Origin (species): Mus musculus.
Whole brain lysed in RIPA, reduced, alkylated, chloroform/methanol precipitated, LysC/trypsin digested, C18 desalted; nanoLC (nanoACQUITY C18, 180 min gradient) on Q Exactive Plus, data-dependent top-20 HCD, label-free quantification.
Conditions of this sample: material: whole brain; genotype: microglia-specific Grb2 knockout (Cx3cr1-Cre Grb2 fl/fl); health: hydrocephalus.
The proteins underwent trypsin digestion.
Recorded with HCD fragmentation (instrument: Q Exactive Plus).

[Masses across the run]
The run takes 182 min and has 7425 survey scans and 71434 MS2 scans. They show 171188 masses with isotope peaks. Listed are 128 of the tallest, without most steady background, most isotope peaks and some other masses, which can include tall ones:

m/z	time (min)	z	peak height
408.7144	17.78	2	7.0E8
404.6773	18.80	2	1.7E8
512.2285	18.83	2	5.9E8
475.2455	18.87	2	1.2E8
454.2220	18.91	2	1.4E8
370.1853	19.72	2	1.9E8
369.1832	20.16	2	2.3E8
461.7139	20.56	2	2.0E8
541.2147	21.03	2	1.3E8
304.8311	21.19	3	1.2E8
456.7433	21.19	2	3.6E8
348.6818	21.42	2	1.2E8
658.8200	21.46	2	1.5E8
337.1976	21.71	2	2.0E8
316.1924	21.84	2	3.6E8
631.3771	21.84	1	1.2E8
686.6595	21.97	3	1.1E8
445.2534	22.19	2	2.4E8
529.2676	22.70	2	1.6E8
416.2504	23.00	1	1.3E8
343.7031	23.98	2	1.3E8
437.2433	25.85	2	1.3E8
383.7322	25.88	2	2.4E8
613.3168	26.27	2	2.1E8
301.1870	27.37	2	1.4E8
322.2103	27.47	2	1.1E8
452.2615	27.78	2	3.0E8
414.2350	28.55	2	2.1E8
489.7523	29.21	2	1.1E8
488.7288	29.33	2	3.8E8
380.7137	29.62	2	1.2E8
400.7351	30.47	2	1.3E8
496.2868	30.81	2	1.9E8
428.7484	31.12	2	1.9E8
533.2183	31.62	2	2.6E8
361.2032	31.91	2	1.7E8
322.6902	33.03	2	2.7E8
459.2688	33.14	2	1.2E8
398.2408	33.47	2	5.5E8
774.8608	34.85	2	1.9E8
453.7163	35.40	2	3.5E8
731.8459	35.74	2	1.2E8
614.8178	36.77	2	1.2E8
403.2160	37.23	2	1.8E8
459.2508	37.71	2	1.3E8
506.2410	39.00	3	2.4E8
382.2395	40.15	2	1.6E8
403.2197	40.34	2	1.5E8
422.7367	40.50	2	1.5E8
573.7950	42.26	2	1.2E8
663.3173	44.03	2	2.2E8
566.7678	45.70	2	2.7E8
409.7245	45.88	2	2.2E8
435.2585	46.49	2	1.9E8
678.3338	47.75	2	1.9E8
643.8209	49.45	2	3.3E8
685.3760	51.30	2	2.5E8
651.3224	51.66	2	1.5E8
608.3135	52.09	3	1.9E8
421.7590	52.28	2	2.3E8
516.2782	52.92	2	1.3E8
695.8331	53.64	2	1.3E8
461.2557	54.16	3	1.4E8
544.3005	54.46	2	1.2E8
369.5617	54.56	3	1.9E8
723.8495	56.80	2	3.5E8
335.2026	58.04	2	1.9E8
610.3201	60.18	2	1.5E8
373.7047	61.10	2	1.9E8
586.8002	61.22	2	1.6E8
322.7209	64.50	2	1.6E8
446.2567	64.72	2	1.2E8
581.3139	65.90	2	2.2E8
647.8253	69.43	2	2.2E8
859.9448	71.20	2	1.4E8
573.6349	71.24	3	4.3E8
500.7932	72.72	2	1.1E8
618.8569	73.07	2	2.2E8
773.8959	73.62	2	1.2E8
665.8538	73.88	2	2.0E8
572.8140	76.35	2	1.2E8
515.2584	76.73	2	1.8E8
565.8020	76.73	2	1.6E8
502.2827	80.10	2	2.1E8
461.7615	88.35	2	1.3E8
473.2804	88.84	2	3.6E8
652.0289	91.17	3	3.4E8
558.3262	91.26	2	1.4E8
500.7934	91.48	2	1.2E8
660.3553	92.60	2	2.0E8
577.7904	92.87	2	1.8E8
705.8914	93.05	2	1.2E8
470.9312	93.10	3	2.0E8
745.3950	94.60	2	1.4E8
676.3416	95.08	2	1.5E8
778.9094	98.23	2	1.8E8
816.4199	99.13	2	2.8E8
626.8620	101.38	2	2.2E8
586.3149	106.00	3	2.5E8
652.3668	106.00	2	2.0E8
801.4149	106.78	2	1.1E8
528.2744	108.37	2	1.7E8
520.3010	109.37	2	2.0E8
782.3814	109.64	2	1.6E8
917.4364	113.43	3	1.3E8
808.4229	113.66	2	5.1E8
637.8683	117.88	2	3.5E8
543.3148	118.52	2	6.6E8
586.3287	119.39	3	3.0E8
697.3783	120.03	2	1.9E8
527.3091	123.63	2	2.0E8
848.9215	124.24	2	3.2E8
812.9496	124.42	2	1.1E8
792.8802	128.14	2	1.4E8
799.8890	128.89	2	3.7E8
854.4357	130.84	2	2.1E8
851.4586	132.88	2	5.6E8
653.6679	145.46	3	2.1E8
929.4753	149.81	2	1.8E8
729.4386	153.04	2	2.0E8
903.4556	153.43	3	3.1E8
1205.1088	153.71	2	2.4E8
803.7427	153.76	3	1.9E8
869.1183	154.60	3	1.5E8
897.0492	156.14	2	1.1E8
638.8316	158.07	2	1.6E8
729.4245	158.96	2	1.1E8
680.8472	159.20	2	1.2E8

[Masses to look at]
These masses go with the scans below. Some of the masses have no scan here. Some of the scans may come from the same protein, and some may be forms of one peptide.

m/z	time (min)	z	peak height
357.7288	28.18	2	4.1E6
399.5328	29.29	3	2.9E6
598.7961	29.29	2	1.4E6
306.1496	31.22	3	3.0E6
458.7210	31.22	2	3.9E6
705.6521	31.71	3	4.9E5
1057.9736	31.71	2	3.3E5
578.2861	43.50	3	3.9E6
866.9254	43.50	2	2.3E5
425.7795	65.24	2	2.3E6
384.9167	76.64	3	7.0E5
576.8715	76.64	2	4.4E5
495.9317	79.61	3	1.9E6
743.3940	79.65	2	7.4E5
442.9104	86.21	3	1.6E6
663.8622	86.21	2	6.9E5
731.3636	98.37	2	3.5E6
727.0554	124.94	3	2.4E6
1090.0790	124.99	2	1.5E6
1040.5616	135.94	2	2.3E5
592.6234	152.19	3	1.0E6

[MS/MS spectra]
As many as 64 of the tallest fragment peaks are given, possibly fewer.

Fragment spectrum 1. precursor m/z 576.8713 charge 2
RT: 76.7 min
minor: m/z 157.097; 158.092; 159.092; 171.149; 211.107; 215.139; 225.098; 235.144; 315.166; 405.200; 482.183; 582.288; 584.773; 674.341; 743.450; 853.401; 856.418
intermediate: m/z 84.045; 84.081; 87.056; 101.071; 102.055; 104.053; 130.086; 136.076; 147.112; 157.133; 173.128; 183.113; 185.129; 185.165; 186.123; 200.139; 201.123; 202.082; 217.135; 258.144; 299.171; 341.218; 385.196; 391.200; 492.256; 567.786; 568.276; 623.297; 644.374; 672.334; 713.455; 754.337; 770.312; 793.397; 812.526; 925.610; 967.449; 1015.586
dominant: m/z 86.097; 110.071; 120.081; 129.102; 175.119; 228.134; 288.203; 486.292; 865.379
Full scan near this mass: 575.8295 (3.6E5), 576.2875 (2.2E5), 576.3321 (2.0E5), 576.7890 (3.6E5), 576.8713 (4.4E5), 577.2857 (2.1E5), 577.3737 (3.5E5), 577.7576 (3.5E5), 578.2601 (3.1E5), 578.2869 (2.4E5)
Possible peptides: {"LNLVVKPLEK": "99%"}
Source protein: Ubiquitin-like protein 4A (Ubl4a, P21126)
Fragment assignments: 84.045 [immonium E-H2O], 84.081 [immonium K-NH3], 86.097 [immonium L/I], 87.056 [immonium N], 102.055 [immonium E], 129.102 [y1-H2O], 130.086 [y1-NH3], 147.112 [y1], 200.139 [a2], 211.107 [b2-NH3], 228.134 [b2], 258.144 [y2-H2O], 341.218 [b3], 486.292 [y4], 713.455 [y6], 812.526 [y7], 925.610 [y8]
Probably mixed in: LANVMMGPYR [z=2] - 175.119 [y1], 185.129 [b2], 299.171 [b3], 492.256 [y4], 623.297 [y5], 754.337 [y6], 853.401 [y7], 967.449 [y8]

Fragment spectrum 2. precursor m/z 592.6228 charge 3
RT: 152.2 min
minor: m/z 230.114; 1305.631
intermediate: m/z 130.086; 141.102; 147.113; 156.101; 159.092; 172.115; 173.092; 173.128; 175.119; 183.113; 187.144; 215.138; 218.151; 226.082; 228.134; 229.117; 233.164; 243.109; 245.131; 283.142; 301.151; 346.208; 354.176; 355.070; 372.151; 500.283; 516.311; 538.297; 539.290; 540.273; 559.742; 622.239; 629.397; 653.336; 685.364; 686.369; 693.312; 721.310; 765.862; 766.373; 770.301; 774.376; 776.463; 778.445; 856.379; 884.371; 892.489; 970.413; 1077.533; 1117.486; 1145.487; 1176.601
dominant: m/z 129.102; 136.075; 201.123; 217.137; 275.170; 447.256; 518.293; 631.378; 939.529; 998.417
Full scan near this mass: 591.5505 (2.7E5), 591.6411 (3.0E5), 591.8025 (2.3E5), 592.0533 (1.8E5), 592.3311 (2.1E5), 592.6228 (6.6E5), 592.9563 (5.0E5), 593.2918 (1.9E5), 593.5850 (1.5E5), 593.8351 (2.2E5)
Possible peptides: none found

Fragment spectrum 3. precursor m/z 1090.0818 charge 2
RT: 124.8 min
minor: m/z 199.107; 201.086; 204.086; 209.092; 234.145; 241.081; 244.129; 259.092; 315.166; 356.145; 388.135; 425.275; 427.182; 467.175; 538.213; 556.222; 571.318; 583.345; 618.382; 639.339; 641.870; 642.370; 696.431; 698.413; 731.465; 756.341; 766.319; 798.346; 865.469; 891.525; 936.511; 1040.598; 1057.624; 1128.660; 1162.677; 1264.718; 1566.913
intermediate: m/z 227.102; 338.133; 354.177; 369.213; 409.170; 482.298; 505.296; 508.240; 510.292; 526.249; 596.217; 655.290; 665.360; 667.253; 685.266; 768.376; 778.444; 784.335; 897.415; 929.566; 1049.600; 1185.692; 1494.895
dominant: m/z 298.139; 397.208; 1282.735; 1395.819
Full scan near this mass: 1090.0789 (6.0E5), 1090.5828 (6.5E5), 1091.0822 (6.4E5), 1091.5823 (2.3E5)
Possible peptides: {"EEEPEAVLPGAQPTLISAISK": "99%"}
Source protein: Fatty acid synthase (Fasn, P19096)
Fragment assignments: 199.107 [int PT], 201.086 [int EA], 209.092 [int EP-H2O], 227.102 [int EP], 234.145 [y2], 241.081 [b2-H2O], 259.092 [b2], 298.139 [int PEA], 338.133 [int EEP-H2O], 354.177 [int PGAQ], 356.145 [int EEP], 388.135 [b3], 397.208 [int PEAV], 425.275 [int PTLI], 427.182 [int EPEA], 467.175 [b4-H2O], 505.296 [y5], 510.292 [int PEAVL], 583.345 [int PTLISA], 596.217 [b5-H2O], 618.382 [y6], 641.870 [y13²⁺], 642.370 [y13²⁺ iso1], 667.253 [b6-H2O], 685.266 [b6], 698.413 [y14²⁺], 731.465 [y7], 756.341 [a7], 766.319 [b7-H2O], 784.335 [b7], 897.415 [b8], 929.566 [y9], 1040.598 [y10-NH3], 1057.624 [y10], 1128.660 [y11], 1185.692 [y12], 1264.718 [y13-H2O], 1282.735 [y13], 1395.819 [y14], 1494.895 [y15]

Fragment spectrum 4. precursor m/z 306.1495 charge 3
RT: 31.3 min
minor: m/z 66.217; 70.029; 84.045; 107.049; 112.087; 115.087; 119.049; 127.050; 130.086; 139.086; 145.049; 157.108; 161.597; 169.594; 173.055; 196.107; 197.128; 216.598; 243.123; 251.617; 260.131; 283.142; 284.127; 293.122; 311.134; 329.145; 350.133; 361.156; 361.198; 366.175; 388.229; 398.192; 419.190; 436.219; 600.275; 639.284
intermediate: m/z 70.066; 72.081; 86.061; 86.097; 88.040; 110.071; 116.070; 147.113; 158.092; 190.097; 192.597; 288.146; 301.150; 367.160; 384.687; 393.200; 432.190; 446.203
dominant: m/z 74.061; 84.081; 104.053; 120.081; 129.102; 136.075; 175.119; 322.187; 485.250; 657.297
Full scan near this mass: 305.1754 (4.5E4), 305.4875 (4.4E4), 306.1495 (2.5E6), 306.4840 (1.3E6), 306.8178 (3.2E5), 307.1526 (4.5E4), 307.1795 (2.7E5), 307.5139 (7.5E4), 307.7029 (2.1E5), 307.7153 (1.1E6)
Possible peptides: {"MKGDYFR": "99%"}
Source protein: 14-3-3 protein beta/alpha (Ywhab, Q9CQV8) (or a close relative)
Fragment assignments: 84.081 [immonium K-NH3], 88.040 [immonium D], 104.053 [immonium M], 112.087 [immonium R-NH3], 120.081 [immonium F], 136.075 [immonium Y], 157.108 [y1-H2O], 158.092 [y1-NH3], 161.597 [y2²⁺], 173.055 [int GD], 175.119 [y1], 216.598 [b4²⁺], 301.150 [int KGD], 322.187 [y2], 384.687 [y6-NH3²⁺], 393.200 [y6²⁺], 432.190 [b4], 485.250 [y3], 600.275 [y4], 639.284 [y5-H2O], 657.297 [y5]

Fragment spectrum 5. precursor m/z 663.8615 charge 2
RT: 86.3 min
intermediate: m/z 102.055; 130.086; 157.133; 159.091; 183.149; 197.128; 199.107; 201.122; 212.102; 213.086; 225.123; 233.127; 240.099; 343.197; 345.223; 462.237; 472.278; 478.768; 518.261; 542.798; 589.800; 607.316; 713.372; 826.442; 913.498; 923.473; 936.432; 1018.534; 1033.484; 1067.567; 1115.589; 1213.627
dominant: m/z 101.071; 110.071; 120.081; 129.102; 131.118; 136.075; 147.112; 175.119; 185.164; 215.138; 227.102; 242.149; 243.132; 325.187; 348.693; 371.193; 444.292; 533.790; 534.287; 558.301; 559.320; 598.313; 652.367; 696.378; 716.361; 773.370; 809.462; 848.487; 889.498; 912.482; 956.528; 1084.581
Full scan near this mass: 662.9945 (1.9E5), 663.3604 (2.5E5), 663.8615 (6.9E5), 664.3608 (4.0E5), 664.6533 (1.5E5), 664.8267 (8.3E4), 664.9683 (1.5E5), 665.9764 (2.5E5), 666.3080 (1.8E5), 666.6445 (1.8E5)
Possible peptides: {"IEQFIHDVGLR": "99%"}
Source protein: Membrane-associated phosphatidylinositol transfer protein 1 (Pitpnm1, O35954)
Fragment assignments: 101.071 [immonium Q], 102.055 [immonium E], 110.071 [immonium H], 120.081 [immonium F], 175.119 [y1], 215.138 [a2], 225.123 [b2-H2O], 243.132 [b2], 343.197 [a3], 345.223 [y3], 348.693 [y6²⁺], 371.193 [b3], 444.292 [y4], 478.768 [y8²⁺], 518.261 [b4], 533.790 [y9-H2O²⁺], 534.287 [y9-NH3²⁺], 542.798 [y9²⁺], 559.320 [y5], 598.313 [y10-H2O²⁺], 607.316 [y10²⁺], 696.378 [y6], 809.462 [y7], 956.528 [y8], 1067.567 [y9-NH3], 1084.581 [y9], 1213.627 [y10]

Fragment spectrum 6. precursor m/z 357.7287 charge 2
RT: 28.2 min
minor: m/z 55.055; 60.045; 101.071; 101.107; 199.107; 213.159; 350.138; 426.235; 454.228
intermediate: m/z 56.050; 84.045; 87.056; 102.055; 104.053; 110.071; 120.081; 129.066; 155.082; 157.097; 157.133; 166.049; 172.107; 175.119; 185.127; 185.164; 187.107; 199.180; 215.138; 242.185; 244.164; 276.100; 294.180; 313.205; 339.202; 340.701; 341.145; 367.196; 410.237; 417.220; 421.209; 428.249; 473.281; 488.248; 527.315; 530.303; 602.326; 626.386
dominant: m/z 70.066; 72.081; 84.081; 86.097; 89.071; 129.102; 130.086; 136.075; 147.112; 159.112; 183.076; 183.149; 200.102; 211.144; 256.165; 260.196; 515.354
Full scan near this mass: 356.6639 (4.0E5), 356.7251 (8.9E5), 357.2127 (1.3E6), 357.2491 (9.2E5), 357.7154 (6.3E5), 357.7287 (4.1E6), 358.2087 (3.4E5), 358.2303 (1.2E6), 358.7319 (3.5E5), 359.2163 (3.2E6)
Possible peptides: {"AQGVVLK": "75%"}
Source protein: Actin-related protein 2/3 complex subunit 5-like protein (Arpc5l, Q9D898), if the peptide is right
Fragment assignments: 72.081 [immonium V], 84.045 [immonium Q-NH3], 84.081 [immonium K-NH3], 86.097 [immonium L/I], 101.071 [immonium Q], 101.107 [immonium K], 129.102 [y1-H2O], 130.086 [y1-NH3], 147.112 [y1], 172.107 [a2], 183.076 [b2-NH3], 200.102 [b2], 242.185 [y2-H2O], 256.165 [int GVV], 260.196 [y2], 515.354 [y5], 626.386 [y6-NH3]

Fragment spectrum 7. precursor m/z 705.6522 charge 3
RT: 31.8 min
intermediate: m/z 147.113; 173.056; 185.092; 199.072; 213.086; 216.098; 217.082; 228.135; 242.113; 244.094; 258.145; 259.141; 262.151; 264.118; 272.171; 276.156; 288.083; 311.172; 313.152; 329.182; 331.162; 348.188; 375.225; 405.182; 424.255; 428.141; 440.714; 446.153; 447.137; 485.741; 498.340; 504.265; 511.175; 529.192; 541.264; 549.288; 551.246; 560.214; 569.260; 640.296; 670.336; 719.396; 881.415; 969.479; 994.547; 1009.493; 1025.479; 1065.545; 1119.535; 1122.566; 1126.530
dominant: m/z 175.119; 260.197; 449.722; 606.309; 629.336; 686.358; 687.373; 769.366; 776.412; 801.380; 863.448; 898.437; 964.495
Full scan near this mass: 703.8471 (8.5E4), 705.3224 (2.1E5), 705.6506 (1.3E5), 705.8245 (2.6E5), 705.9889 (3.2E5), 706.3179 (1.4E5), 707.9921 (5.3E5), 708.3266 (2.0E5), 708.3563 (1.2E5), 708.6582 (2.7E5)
Possible peptides: {"ASTASC[Carbamidomethyl]PPASSEAPDGPTNAAR": "90%"}
Source protein: Membrane-associated phosphatidylinositol transfer protein 1 (Pitpnm1, O35954)
Fragment assignments: 175.119 [y1], 242.113 [b3-H2O], 313.152 [b4-H2O], 331.162 [b4], 440.714 [y9-H2O²⁺], 449.722 [y9²⁺], 560.214 [b6-H2O], 569.260 [int PPASSE], 629.336 [y6], 686.358 [y7], 769.366 [y16²⁺], 801.380 [y8], 881.415 [y9-NH3], 898.437 [y9], 969.479 [y10]

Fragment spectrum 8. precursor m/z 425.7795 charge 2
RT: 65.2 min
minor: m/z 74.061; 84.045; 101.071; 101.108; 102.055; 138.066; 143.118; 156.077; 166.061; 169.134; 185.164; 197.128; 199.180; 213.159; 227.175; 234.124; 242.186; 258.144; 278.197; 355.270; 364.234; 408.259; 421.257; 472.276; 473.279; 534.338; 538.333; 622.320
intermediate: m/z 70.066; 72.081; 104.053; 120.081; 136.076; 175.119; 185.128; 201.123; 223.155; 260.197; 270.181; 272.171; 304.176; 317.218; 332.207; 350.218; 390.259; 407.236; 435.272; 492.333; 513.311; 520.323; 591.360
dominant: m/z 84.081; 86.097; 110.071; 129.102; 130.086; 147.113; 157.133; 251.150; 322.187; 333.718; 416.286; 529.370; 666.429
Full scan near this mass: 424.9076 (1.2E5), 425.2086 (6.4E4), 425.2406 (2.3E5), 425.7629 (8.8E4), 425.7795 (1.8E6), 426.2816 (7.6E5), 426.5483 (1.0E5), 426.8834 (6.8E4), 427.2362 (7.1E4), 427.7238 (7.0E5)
Possible peptides: {"ALHLVGLK": "99%"}
Source protein: Fatty acid synthase (Fasn, P19096)
Fragment assignments: 72.081 [immonium V], 84.081 [immonium K-NH3], 86.097 [immonium L/I], 101.108 [immonium K], 110.071 [immonium H], 129.102 [y1-H2O], 130.086 [y1-NH3], 147.113 [y1], 157.133 [a2], 185.128 [b2], 185.164 [int LV-CO], 213.159 [int LV], 223.155 [int LH-CO], 242.186 [y2-H2O], 251.150 [int LH], 260.197 [y2], 270.181 [int LVG], 304.176 [b3-H2O], 317.218 [y3], 322.187 [b3], 333.718 [y6²⁺], 350.218 [int HLV], 364.234 [int LHL], 390.259 [y7²⁺], 416.286 [y4], 435.272 [b4], 529.370 [y5], 534.338 [b5], 591.360 [b6], 666.429 [y6]

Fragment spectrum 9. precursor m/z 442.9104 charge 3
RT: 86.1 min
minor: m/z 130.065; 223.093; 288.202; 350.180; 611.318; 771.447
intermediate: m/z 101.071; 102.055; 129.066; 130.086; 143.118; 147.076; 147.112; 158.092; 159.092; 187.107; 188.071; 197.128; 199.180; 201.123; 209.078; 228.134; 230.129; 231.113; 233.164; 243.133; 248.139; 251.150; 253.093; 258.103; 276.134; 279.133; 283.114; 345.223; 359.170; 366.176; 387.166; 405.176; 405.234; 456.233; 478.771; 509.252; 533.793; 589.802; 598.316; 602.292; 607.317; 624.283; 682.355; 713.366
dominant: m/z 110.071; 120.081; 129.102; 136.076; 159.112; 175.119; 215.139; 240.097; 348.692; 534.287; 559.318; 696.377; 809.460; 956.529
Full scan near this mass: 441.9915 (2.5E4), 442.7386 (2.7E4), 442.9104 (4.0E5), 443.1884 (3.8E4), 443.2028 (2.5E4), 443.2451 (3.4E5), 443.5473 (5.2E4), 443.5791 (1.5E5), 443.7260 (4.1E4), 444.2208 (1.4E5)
The same neutral mass as scan 5, in a different charge state and at about the same time. The peaks in common include that scan's y3, y5, y6, y6²⁺, y7, y8, y8²⁺ and y10²⁺.
Possible peptides: {"IEQFIHDVGLR": "99%"}
Source protein: Membrane-associated phosphatidylinositol transfer protein 1 (Pitpnm1, O35954)
Fragment assignments: 101.071 [immonium Q], 102.055 [immonium E], 110.071 [immonium H], 120.081 [immonium F], 158.092 [y1-NH3], 175.119 [y1], 215.139 [a2], 243.133 [b2], 248.139 [int QF-CO], 251.150 [int IH], 253.093 [int HD], 276.134 [int QF], 288.202 [y2], 345.223 [y3], 348.692 [y6²⁺], 366.176 [int IHD], 387.166 [int EQF-H2O], 405.176 [int EQF], 405.234 [y7²⁺], 478.771 [y8²⁺], 533.793 [y9-H2O²⁺], 534.287 [y9-NH3²⁺], 559.318 [y5], 598.316 [y10-H2O²⁺], 607.317 [y10²⁺], 696.377 [y6], 809.460 [y7], 956.529 [y8]

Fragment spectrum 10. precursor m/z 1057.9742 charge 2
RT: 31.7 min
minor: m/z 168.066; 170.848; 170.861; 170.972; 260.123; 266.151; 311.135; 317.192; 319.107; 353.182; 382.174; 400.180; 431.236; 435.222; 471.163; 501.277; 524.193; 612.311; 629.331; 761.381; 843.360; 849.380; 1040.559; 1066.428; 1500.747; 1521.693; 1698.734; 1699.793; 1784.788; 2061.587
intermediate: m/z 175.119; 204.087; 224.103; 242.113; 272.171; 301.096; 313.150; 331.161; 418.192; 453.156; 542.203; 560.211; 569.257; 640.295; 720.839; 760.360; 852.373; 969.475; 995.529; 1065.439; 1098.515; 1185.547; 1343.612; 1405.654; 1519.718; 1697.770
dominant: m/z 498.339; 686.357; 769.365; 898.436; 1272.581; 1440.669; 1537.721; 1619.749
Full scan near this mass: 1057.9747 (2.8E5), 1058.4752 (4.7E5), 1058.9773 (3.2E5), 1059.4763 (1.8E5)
The same neutral mass as scan 7, in a different charge state and at about the same time. Recurring here: scan 7's b4, y1, y6, y7, y9, y10 and y16²⁺.
Possible peptides: {"ASTASC[Carbamidomethyl]PPASSEAPDGPTNAAR": "99%"}
Source protein: Membrane-associated phosphatidylinositol transfer protein 1 (Pitpnm1, O35954)
Fragment assignments: 175.119 [y1], 242.113 [b3-H2O], 260.123 [b3], 266.151 [int PPA], 301.096 [int ASC[Carbamidomethyl]-H2O], 313.150 [b4-H2O], 317.192 [y3], 319.107 [int ASC[Carbamidomethyl]], 331.161 [b4], 353.182 [int PPAS], 400.180 [b5-H2O], 418.192 [b5], 431.236 [y4], 560.211 [b6-H2O], 569.257 [int PPASSE], 612.311 [y6-NH3], 629.331 [y6], 686.357 [y7], 720.839 [y15²⁺], 760.360 [y16-H2O²⁺], 769.365 [y16²⁺], 843.360 [b9], 849.380 [y17²⁺], 898.436 [y9], 969.475 [y10], 1098.515 [y11], 1185.547 [y12], 1272.581 [y13], 1343.612 [y14], 1440.669 [y15], 1519.718 [y16-H2O], 1537.721 [y16], 1784.788 [y18]

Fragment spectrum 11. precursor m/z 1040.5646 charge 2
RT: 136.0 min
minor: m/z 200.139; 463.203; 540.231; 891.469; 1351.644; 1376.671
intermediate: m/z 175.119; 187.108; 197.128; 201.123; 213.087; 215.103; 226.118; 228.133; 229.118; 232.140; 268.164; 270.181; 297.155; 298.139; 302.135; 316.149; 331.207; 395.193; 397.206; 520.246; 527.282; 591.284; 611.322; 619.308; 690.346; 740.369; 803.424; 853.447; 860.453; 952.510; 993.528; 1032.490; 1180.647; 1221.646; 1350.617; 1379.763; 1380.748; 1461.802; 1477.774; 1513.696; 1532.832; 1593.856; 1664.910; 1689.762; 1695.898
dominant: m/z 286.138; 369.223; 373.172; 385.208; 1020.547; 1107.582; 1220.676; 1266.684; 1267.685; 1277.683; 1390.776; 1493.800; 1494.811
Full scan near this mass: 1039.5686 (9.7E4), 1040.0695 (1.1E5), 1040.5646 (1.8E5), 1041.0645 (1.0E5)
Possible peptides: {"DVAVYAALGLSPSQTYIVGR": "90%"}
Source protein: Membrane-associated phosphatidylinositol transfer protein 1 (Pitpnm1, O35954)
Fragment assignments: 175.119 [y1], 187.108 [a2], 201.123 [int LS], 215.103 [b2], 232.140 [y2], 270.181 [int VAV], 286.138 [b3], 331.207 [y3], 385.208 [b4], 619.308 [b6], 690.346 [b7], 803.424 [b8], 860.453 [b9], 1020.547 [y9], 1107.582 [y10], 1220.676 [y11], 1277.683 [y12], 1390.776 [y13], 1461.802 [y14], 1532.832 [y15], 1695.898 [y16]

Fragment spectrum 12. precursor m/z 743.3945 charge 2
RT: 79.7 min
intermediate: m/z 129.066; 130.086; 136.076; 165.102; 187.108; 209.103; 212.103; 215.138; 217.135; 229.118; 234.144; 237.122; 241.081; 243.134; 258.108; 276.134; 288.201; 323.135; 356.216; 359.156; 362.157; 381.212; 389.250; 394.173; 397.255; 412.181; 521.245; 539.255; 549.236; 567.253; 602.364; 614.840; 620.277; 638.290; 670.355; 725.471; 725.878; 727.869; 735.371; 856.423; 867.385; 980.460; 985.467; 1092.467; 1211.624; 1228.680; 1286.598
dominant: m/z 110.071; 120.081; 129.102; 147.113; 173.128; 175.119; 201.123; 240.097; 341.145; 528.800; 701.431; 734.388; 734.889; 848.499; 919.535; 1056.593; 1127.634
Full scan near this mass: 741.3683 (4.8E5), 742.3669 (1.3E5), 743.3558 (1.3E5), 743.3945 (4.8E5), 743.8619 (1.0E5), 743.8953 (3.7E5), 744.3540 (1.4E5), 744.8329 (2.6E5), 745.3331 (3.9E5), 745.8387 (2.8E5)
Possible peptides: {"EQTAHAFVNVLTR": "99%"}
Source protein: Fatty acid synthase (Fasn, P19096)
Fragment assignments: 110.071 [immonium H], 120.081 [immonium F], 175.119 [y1], 209.103 [int AH], 215.138 [int LT], 240.097 [b2-H2O], 241.081 [b2-NH3], 258.108 [b2], 341.145 [b3-H2O], 359.156 [b3], 389.250 [y3], 412.181 [b4-H2O], 528.800 [y9²⁺], 539.255 [a5], 549.236 [b5-H2O], 567.253 [b5], 602.364 [y5], 614.840 [y11²⁺], 620.277 [b6-H2O], 638.290 [b6], 670.355 [y12-NH3²⁺], 701.431 [y6], 734.388 [parent-H2O²⁺], 734.889 [parent-H2O²⁺ iso1], 848.499 [y7], 919.535 [y8], 980.460 [b9-H2O], 1056.593 [y9], 1127.634 [y10], 1228.680 [y11]

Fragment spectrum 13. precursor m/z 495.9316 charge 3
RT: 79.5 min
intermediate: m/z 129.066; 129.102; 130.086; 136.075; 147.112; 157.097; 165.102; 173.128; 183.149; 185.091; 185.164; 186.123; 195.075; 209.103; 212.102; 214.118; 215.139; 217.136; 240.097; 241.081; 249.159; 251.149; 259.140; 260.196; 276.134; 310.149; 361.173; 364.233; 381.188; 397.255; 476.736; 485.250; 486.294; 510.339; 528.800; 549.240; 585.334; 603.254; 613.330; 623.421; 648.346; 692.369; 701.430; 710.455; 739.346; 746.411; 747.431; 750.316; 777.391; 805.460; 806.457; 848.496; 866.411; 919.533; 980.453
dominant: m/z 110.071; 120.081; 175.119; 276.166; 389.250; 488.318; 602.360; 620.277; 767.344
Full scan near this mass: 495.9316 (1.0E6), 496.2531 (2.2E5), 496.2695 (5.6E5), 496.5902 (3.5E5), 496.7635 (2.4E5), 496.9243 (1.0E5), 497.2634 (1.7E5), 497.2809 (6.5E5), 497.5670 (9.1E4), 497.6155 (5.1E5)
The same neutral mass as scan 12, in a different charge state and at about the same time. Shared peaks include scan 12's y1, y3, y5, y6, y7, y8 and y9²⁺.
Possible peptides: {"EQTAHAFVNVLTR": "99%"}
Source protein: Fatty acid synthase (Fasn, P19096)
Fragment assignments: 110.071 [immonium H], 120.081 [immonium F], 175.119 [y1], 186.123 [y3-H2O²⁺], 209.103 [int AH], 214.118 [int VN], 215.139 [int LT], 240.097 [b2-H2O], 241.081 [b2-NH3], 259.140 [y2-NH3], 276.166 [y2], 310.149 [int TAH], 381.188 [int TAHA], 389.250 [y3], 488.318 [y4], 528.800 [y9²⁺], 549.240 [b5-H2O], 585.334 [y5-NH3], 602.360 [y5], 620.277 [b6-H2O], 701.430 [y6], 767.344 [b7-H2O], 848.496 [y7], 866.411 [b8-H2O], 919.533 [y8], 980.453 [b9-H2O]

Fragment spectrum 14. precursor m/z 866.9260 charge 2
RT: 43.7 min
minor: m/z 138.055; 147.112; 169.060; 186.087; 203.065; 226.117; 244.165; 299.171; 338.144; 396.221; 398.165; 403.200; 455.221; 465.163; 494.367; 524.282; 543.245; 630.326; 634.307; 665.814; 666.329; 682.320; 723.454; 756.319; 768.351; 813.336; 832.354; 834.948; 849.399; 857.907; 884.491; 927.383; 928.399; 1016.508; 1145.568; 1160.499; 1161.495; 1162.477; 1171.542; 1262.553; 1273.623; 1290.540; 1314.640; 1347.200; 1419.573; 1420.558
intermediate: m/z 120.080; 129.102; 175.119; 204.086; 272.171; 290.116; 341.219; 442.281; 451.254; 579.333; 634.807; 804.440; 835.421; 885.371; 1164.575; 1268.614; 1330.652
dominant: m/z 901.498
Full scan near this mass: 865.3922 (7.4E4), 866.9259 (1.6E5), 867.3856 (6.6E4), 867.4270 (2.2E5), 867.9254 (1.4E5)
Possible peptides: {"AAM[Oxidation]LGQEDPPQHGLPR": "99%"}
Source protein: Fatty acid synthase (Fasn, P19096)
Fragment assignments: 175.119 [y1], 186.087 [int GQ], 226.117 [b3-CH4SO], 272.171 [y2], 290.116 [b3], 299.171 [int LGQ], 396.221 [b5-CH4SO], 403.200 [b4], 442.281 [y4], 451.254 [y8²⁺], 524.282 [b6-CH4SO], 579.333 [y5], 768.351 [b8-CH4SO], 804.440 [y7], 832.354 [b8], 857.907 [parent-H2O²⁺], 901.498 [y8], 1016.508 [y9], 1145.568 [y10], 1273.623 [y11], 1330.652 [y12]

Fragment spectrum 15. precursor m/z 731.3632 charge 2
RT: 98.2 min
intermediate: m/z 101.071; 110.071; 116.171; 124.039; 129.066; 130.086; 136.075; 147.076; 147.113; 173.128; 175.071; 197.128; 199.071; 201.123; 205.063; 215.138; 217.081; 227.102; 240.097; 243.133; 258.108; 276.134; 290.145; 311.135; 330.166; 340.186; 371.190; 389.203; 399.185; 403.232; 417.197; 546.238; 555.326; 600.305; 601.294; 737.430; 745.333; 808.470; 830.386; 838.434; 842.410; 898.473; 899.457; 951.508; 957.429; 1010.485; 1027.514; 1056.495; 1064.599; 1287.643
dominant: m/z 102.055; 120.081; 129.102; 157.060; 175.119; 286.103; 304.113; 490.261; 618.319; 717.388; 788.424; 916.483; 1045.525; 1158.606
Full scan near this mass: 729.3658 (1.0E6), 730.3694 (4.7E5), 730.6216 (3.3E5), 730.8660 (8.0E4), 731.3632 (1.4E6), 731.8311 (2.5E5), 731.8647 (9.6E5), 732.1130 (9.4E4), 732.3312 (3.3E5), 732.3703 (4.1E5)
Possible peptides: {"SSEIEQAVQSLDR": "99%"}
Source protein: Actin-related protein 2/3 complex subunit 5-like protein (Arpc5l, Q9D898)
Fragment assignments: 101.071 [immonium Q], 102.055 [immonium E], 147.076 [a2], 157.060 [b2-H2O], 173.128 [int SL-CO], 175.071 [b2], 175.119 [y1], 199.071 [int SE-H2O], 201.123 [int SL], 215.138 [int EI-CO], 217.081 [int SE], 240.097 [int EQ-H2O], 243.133 [int EI], 258.108 [int EQ], 286.103 [b3-H2O], 290.145 [y2], 304.113 [b3], 330.166 [int SEI], 371.190 [int IEQ], 389.203 [a4], 399.185 [b4-H2O], 403.232 [y3], 417.197 [b4], 490.261 [y4], 546.238 [b5], 600.305 [y5-H2O], 601.294 [y5-NH3], 618.319 [y5], 717.388 [y6], 745.333 [b7], 788.424 [y7], 898.473 [y8-H2O], 899.457 [y8-NH3], 916.483 [y8], 1027.514 [y9-H2O], 1045.525 [y9], 1158.606 [y10], 1287.643 [y11]

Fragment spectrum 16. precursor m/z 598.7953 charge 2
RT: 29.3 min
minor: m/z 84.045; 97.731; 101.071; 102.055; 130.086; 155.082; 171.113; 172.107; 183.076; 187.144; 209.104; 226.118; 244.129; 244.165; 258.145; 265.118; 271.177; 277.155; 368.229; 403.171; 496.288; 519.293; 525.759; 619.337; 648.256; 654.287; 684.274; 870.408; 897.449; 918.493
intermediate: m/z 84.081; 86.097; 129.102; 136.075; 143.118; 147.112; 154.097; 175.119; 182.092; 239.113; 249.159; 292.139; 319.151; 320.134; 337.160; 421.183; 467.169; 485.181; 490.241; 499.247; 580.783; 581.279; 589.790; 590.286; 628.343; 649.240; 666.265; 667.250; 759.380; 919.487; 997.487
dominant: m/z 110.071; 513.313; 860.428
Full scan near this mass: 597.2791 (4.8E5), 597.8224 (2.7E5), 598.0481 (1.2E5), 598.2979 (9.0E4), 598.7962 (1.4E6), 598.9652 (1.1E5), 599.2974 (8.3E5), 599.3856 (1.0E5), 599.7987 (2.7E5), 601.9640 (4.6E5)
Possible peptides: {"QAHTMDPQLR": "99%"}
Source protein: Fatty acid synthase (Fasn, P19096)
Fragment assignments: 84.045 [immonium Q-NH3], 86.097 [immonium L/I], 101.071 [a1], 110.071 [immonium H], 172.107 [a2], 175.119 [y1], 182.092 [b2-H2O], 183.076 [b2-NH3], 209.104 [int AH], 226.118 [int PQ], 239.113 [int HT], 271.177 [y2-NH3], 319.151 [b3-H2O], 320.134 [b3-NH3], 337.160 [b3], 421.183 [b4-NH3], 485.181 [int HTMD], 490.241 [y8-H2O²⁺], 496.288 [y4-NH3], 499.247 [y8²⁺], 513.313 [y4], 525.759 [y9-H2O²⁺], 589.790 [parent-H2O²⁺], 590.286 [parent-NH3²⁺], 628.343 [y5], 666.265 [b6-H2O], 667.250 [b6-NH3], 684.274 [b6], 759.380 [y6], 860.428 [y7], 997.487 [y8]

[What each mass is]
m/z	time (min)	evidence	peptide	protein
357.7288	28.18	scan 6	AQGVVLK (uncertain)	Arpc5l, if the peptide is right
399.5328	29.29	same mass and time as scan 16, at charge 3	QAHTMDPQLR	Fasn
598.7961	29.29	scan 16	QAHTMDPQLR	Fasn
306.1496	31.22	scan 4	MKGDYFR	Ywhab (or a close relative)
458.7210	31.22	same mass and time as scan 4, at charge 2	MKGDYFR	Ywhab (or a close relative)
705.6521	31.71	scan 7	ASTASC[Carbamidomethyl]PPASSEAPDGPTNAAR	Pitpnm1
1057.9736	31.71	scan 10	ASTASC[Carbamidomethyl]PPASSEAPDGPTNAAR	Pitpnm1
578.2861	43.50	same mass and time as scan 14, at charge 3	AAM[Oxidation]LGQEDPPQHGLPR	Fasn
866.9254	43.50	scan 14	AAM[Oxidation]LGQEDPPQHGLPR	Fasn
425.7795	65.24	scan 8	ALHLVGLK	Fasn
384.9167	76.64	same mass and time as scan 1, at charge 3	LNLVVKPLEK	Ubl4a
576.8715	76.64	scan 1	LNLVVKPLEK	Ubl4a
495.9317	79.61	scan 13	EQTAHAFVNVLTR	Fasn
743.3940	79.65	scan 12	EQTAHAFVNVLTR	Fasn
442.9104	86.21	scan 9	IEQFIHDVGLR	Pitpnm1
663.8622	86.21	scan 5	IEQFIHDVGLR	Pitpnm1
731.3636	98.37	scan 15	SSEIEQAVQSLDR	Arpc5l
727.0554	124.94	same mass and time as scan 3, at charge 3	EEEPEAVLPGAQPTLISAISK	Fasn
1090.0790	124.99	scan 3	EEEPEAVLPGAQPTLISAISK	Fasn
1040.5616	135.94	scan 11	DVAVYAALGLSPSQTYIVGR	Pitpnm1
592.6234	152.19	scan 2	no label	-

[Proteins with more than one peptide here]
- Scans 3, 8, 12, 13, 14 and 16: 5 peptides of Fatty acid synthase (Fasn, P19096). These scans cover residues 71-80, 1160-1175, 1379-1386, 1519-1531 and 1851-1871 of its 2504 residues.
- Scans 5, 7, 9, 10 and 11: 3 peptides of Membrane-associated phosphatidylinositol transfer protein 1 (Pitpnm1, O35954). These scans cover residues 206-216, 663-684 and 1127-1146 of its 1243 residues.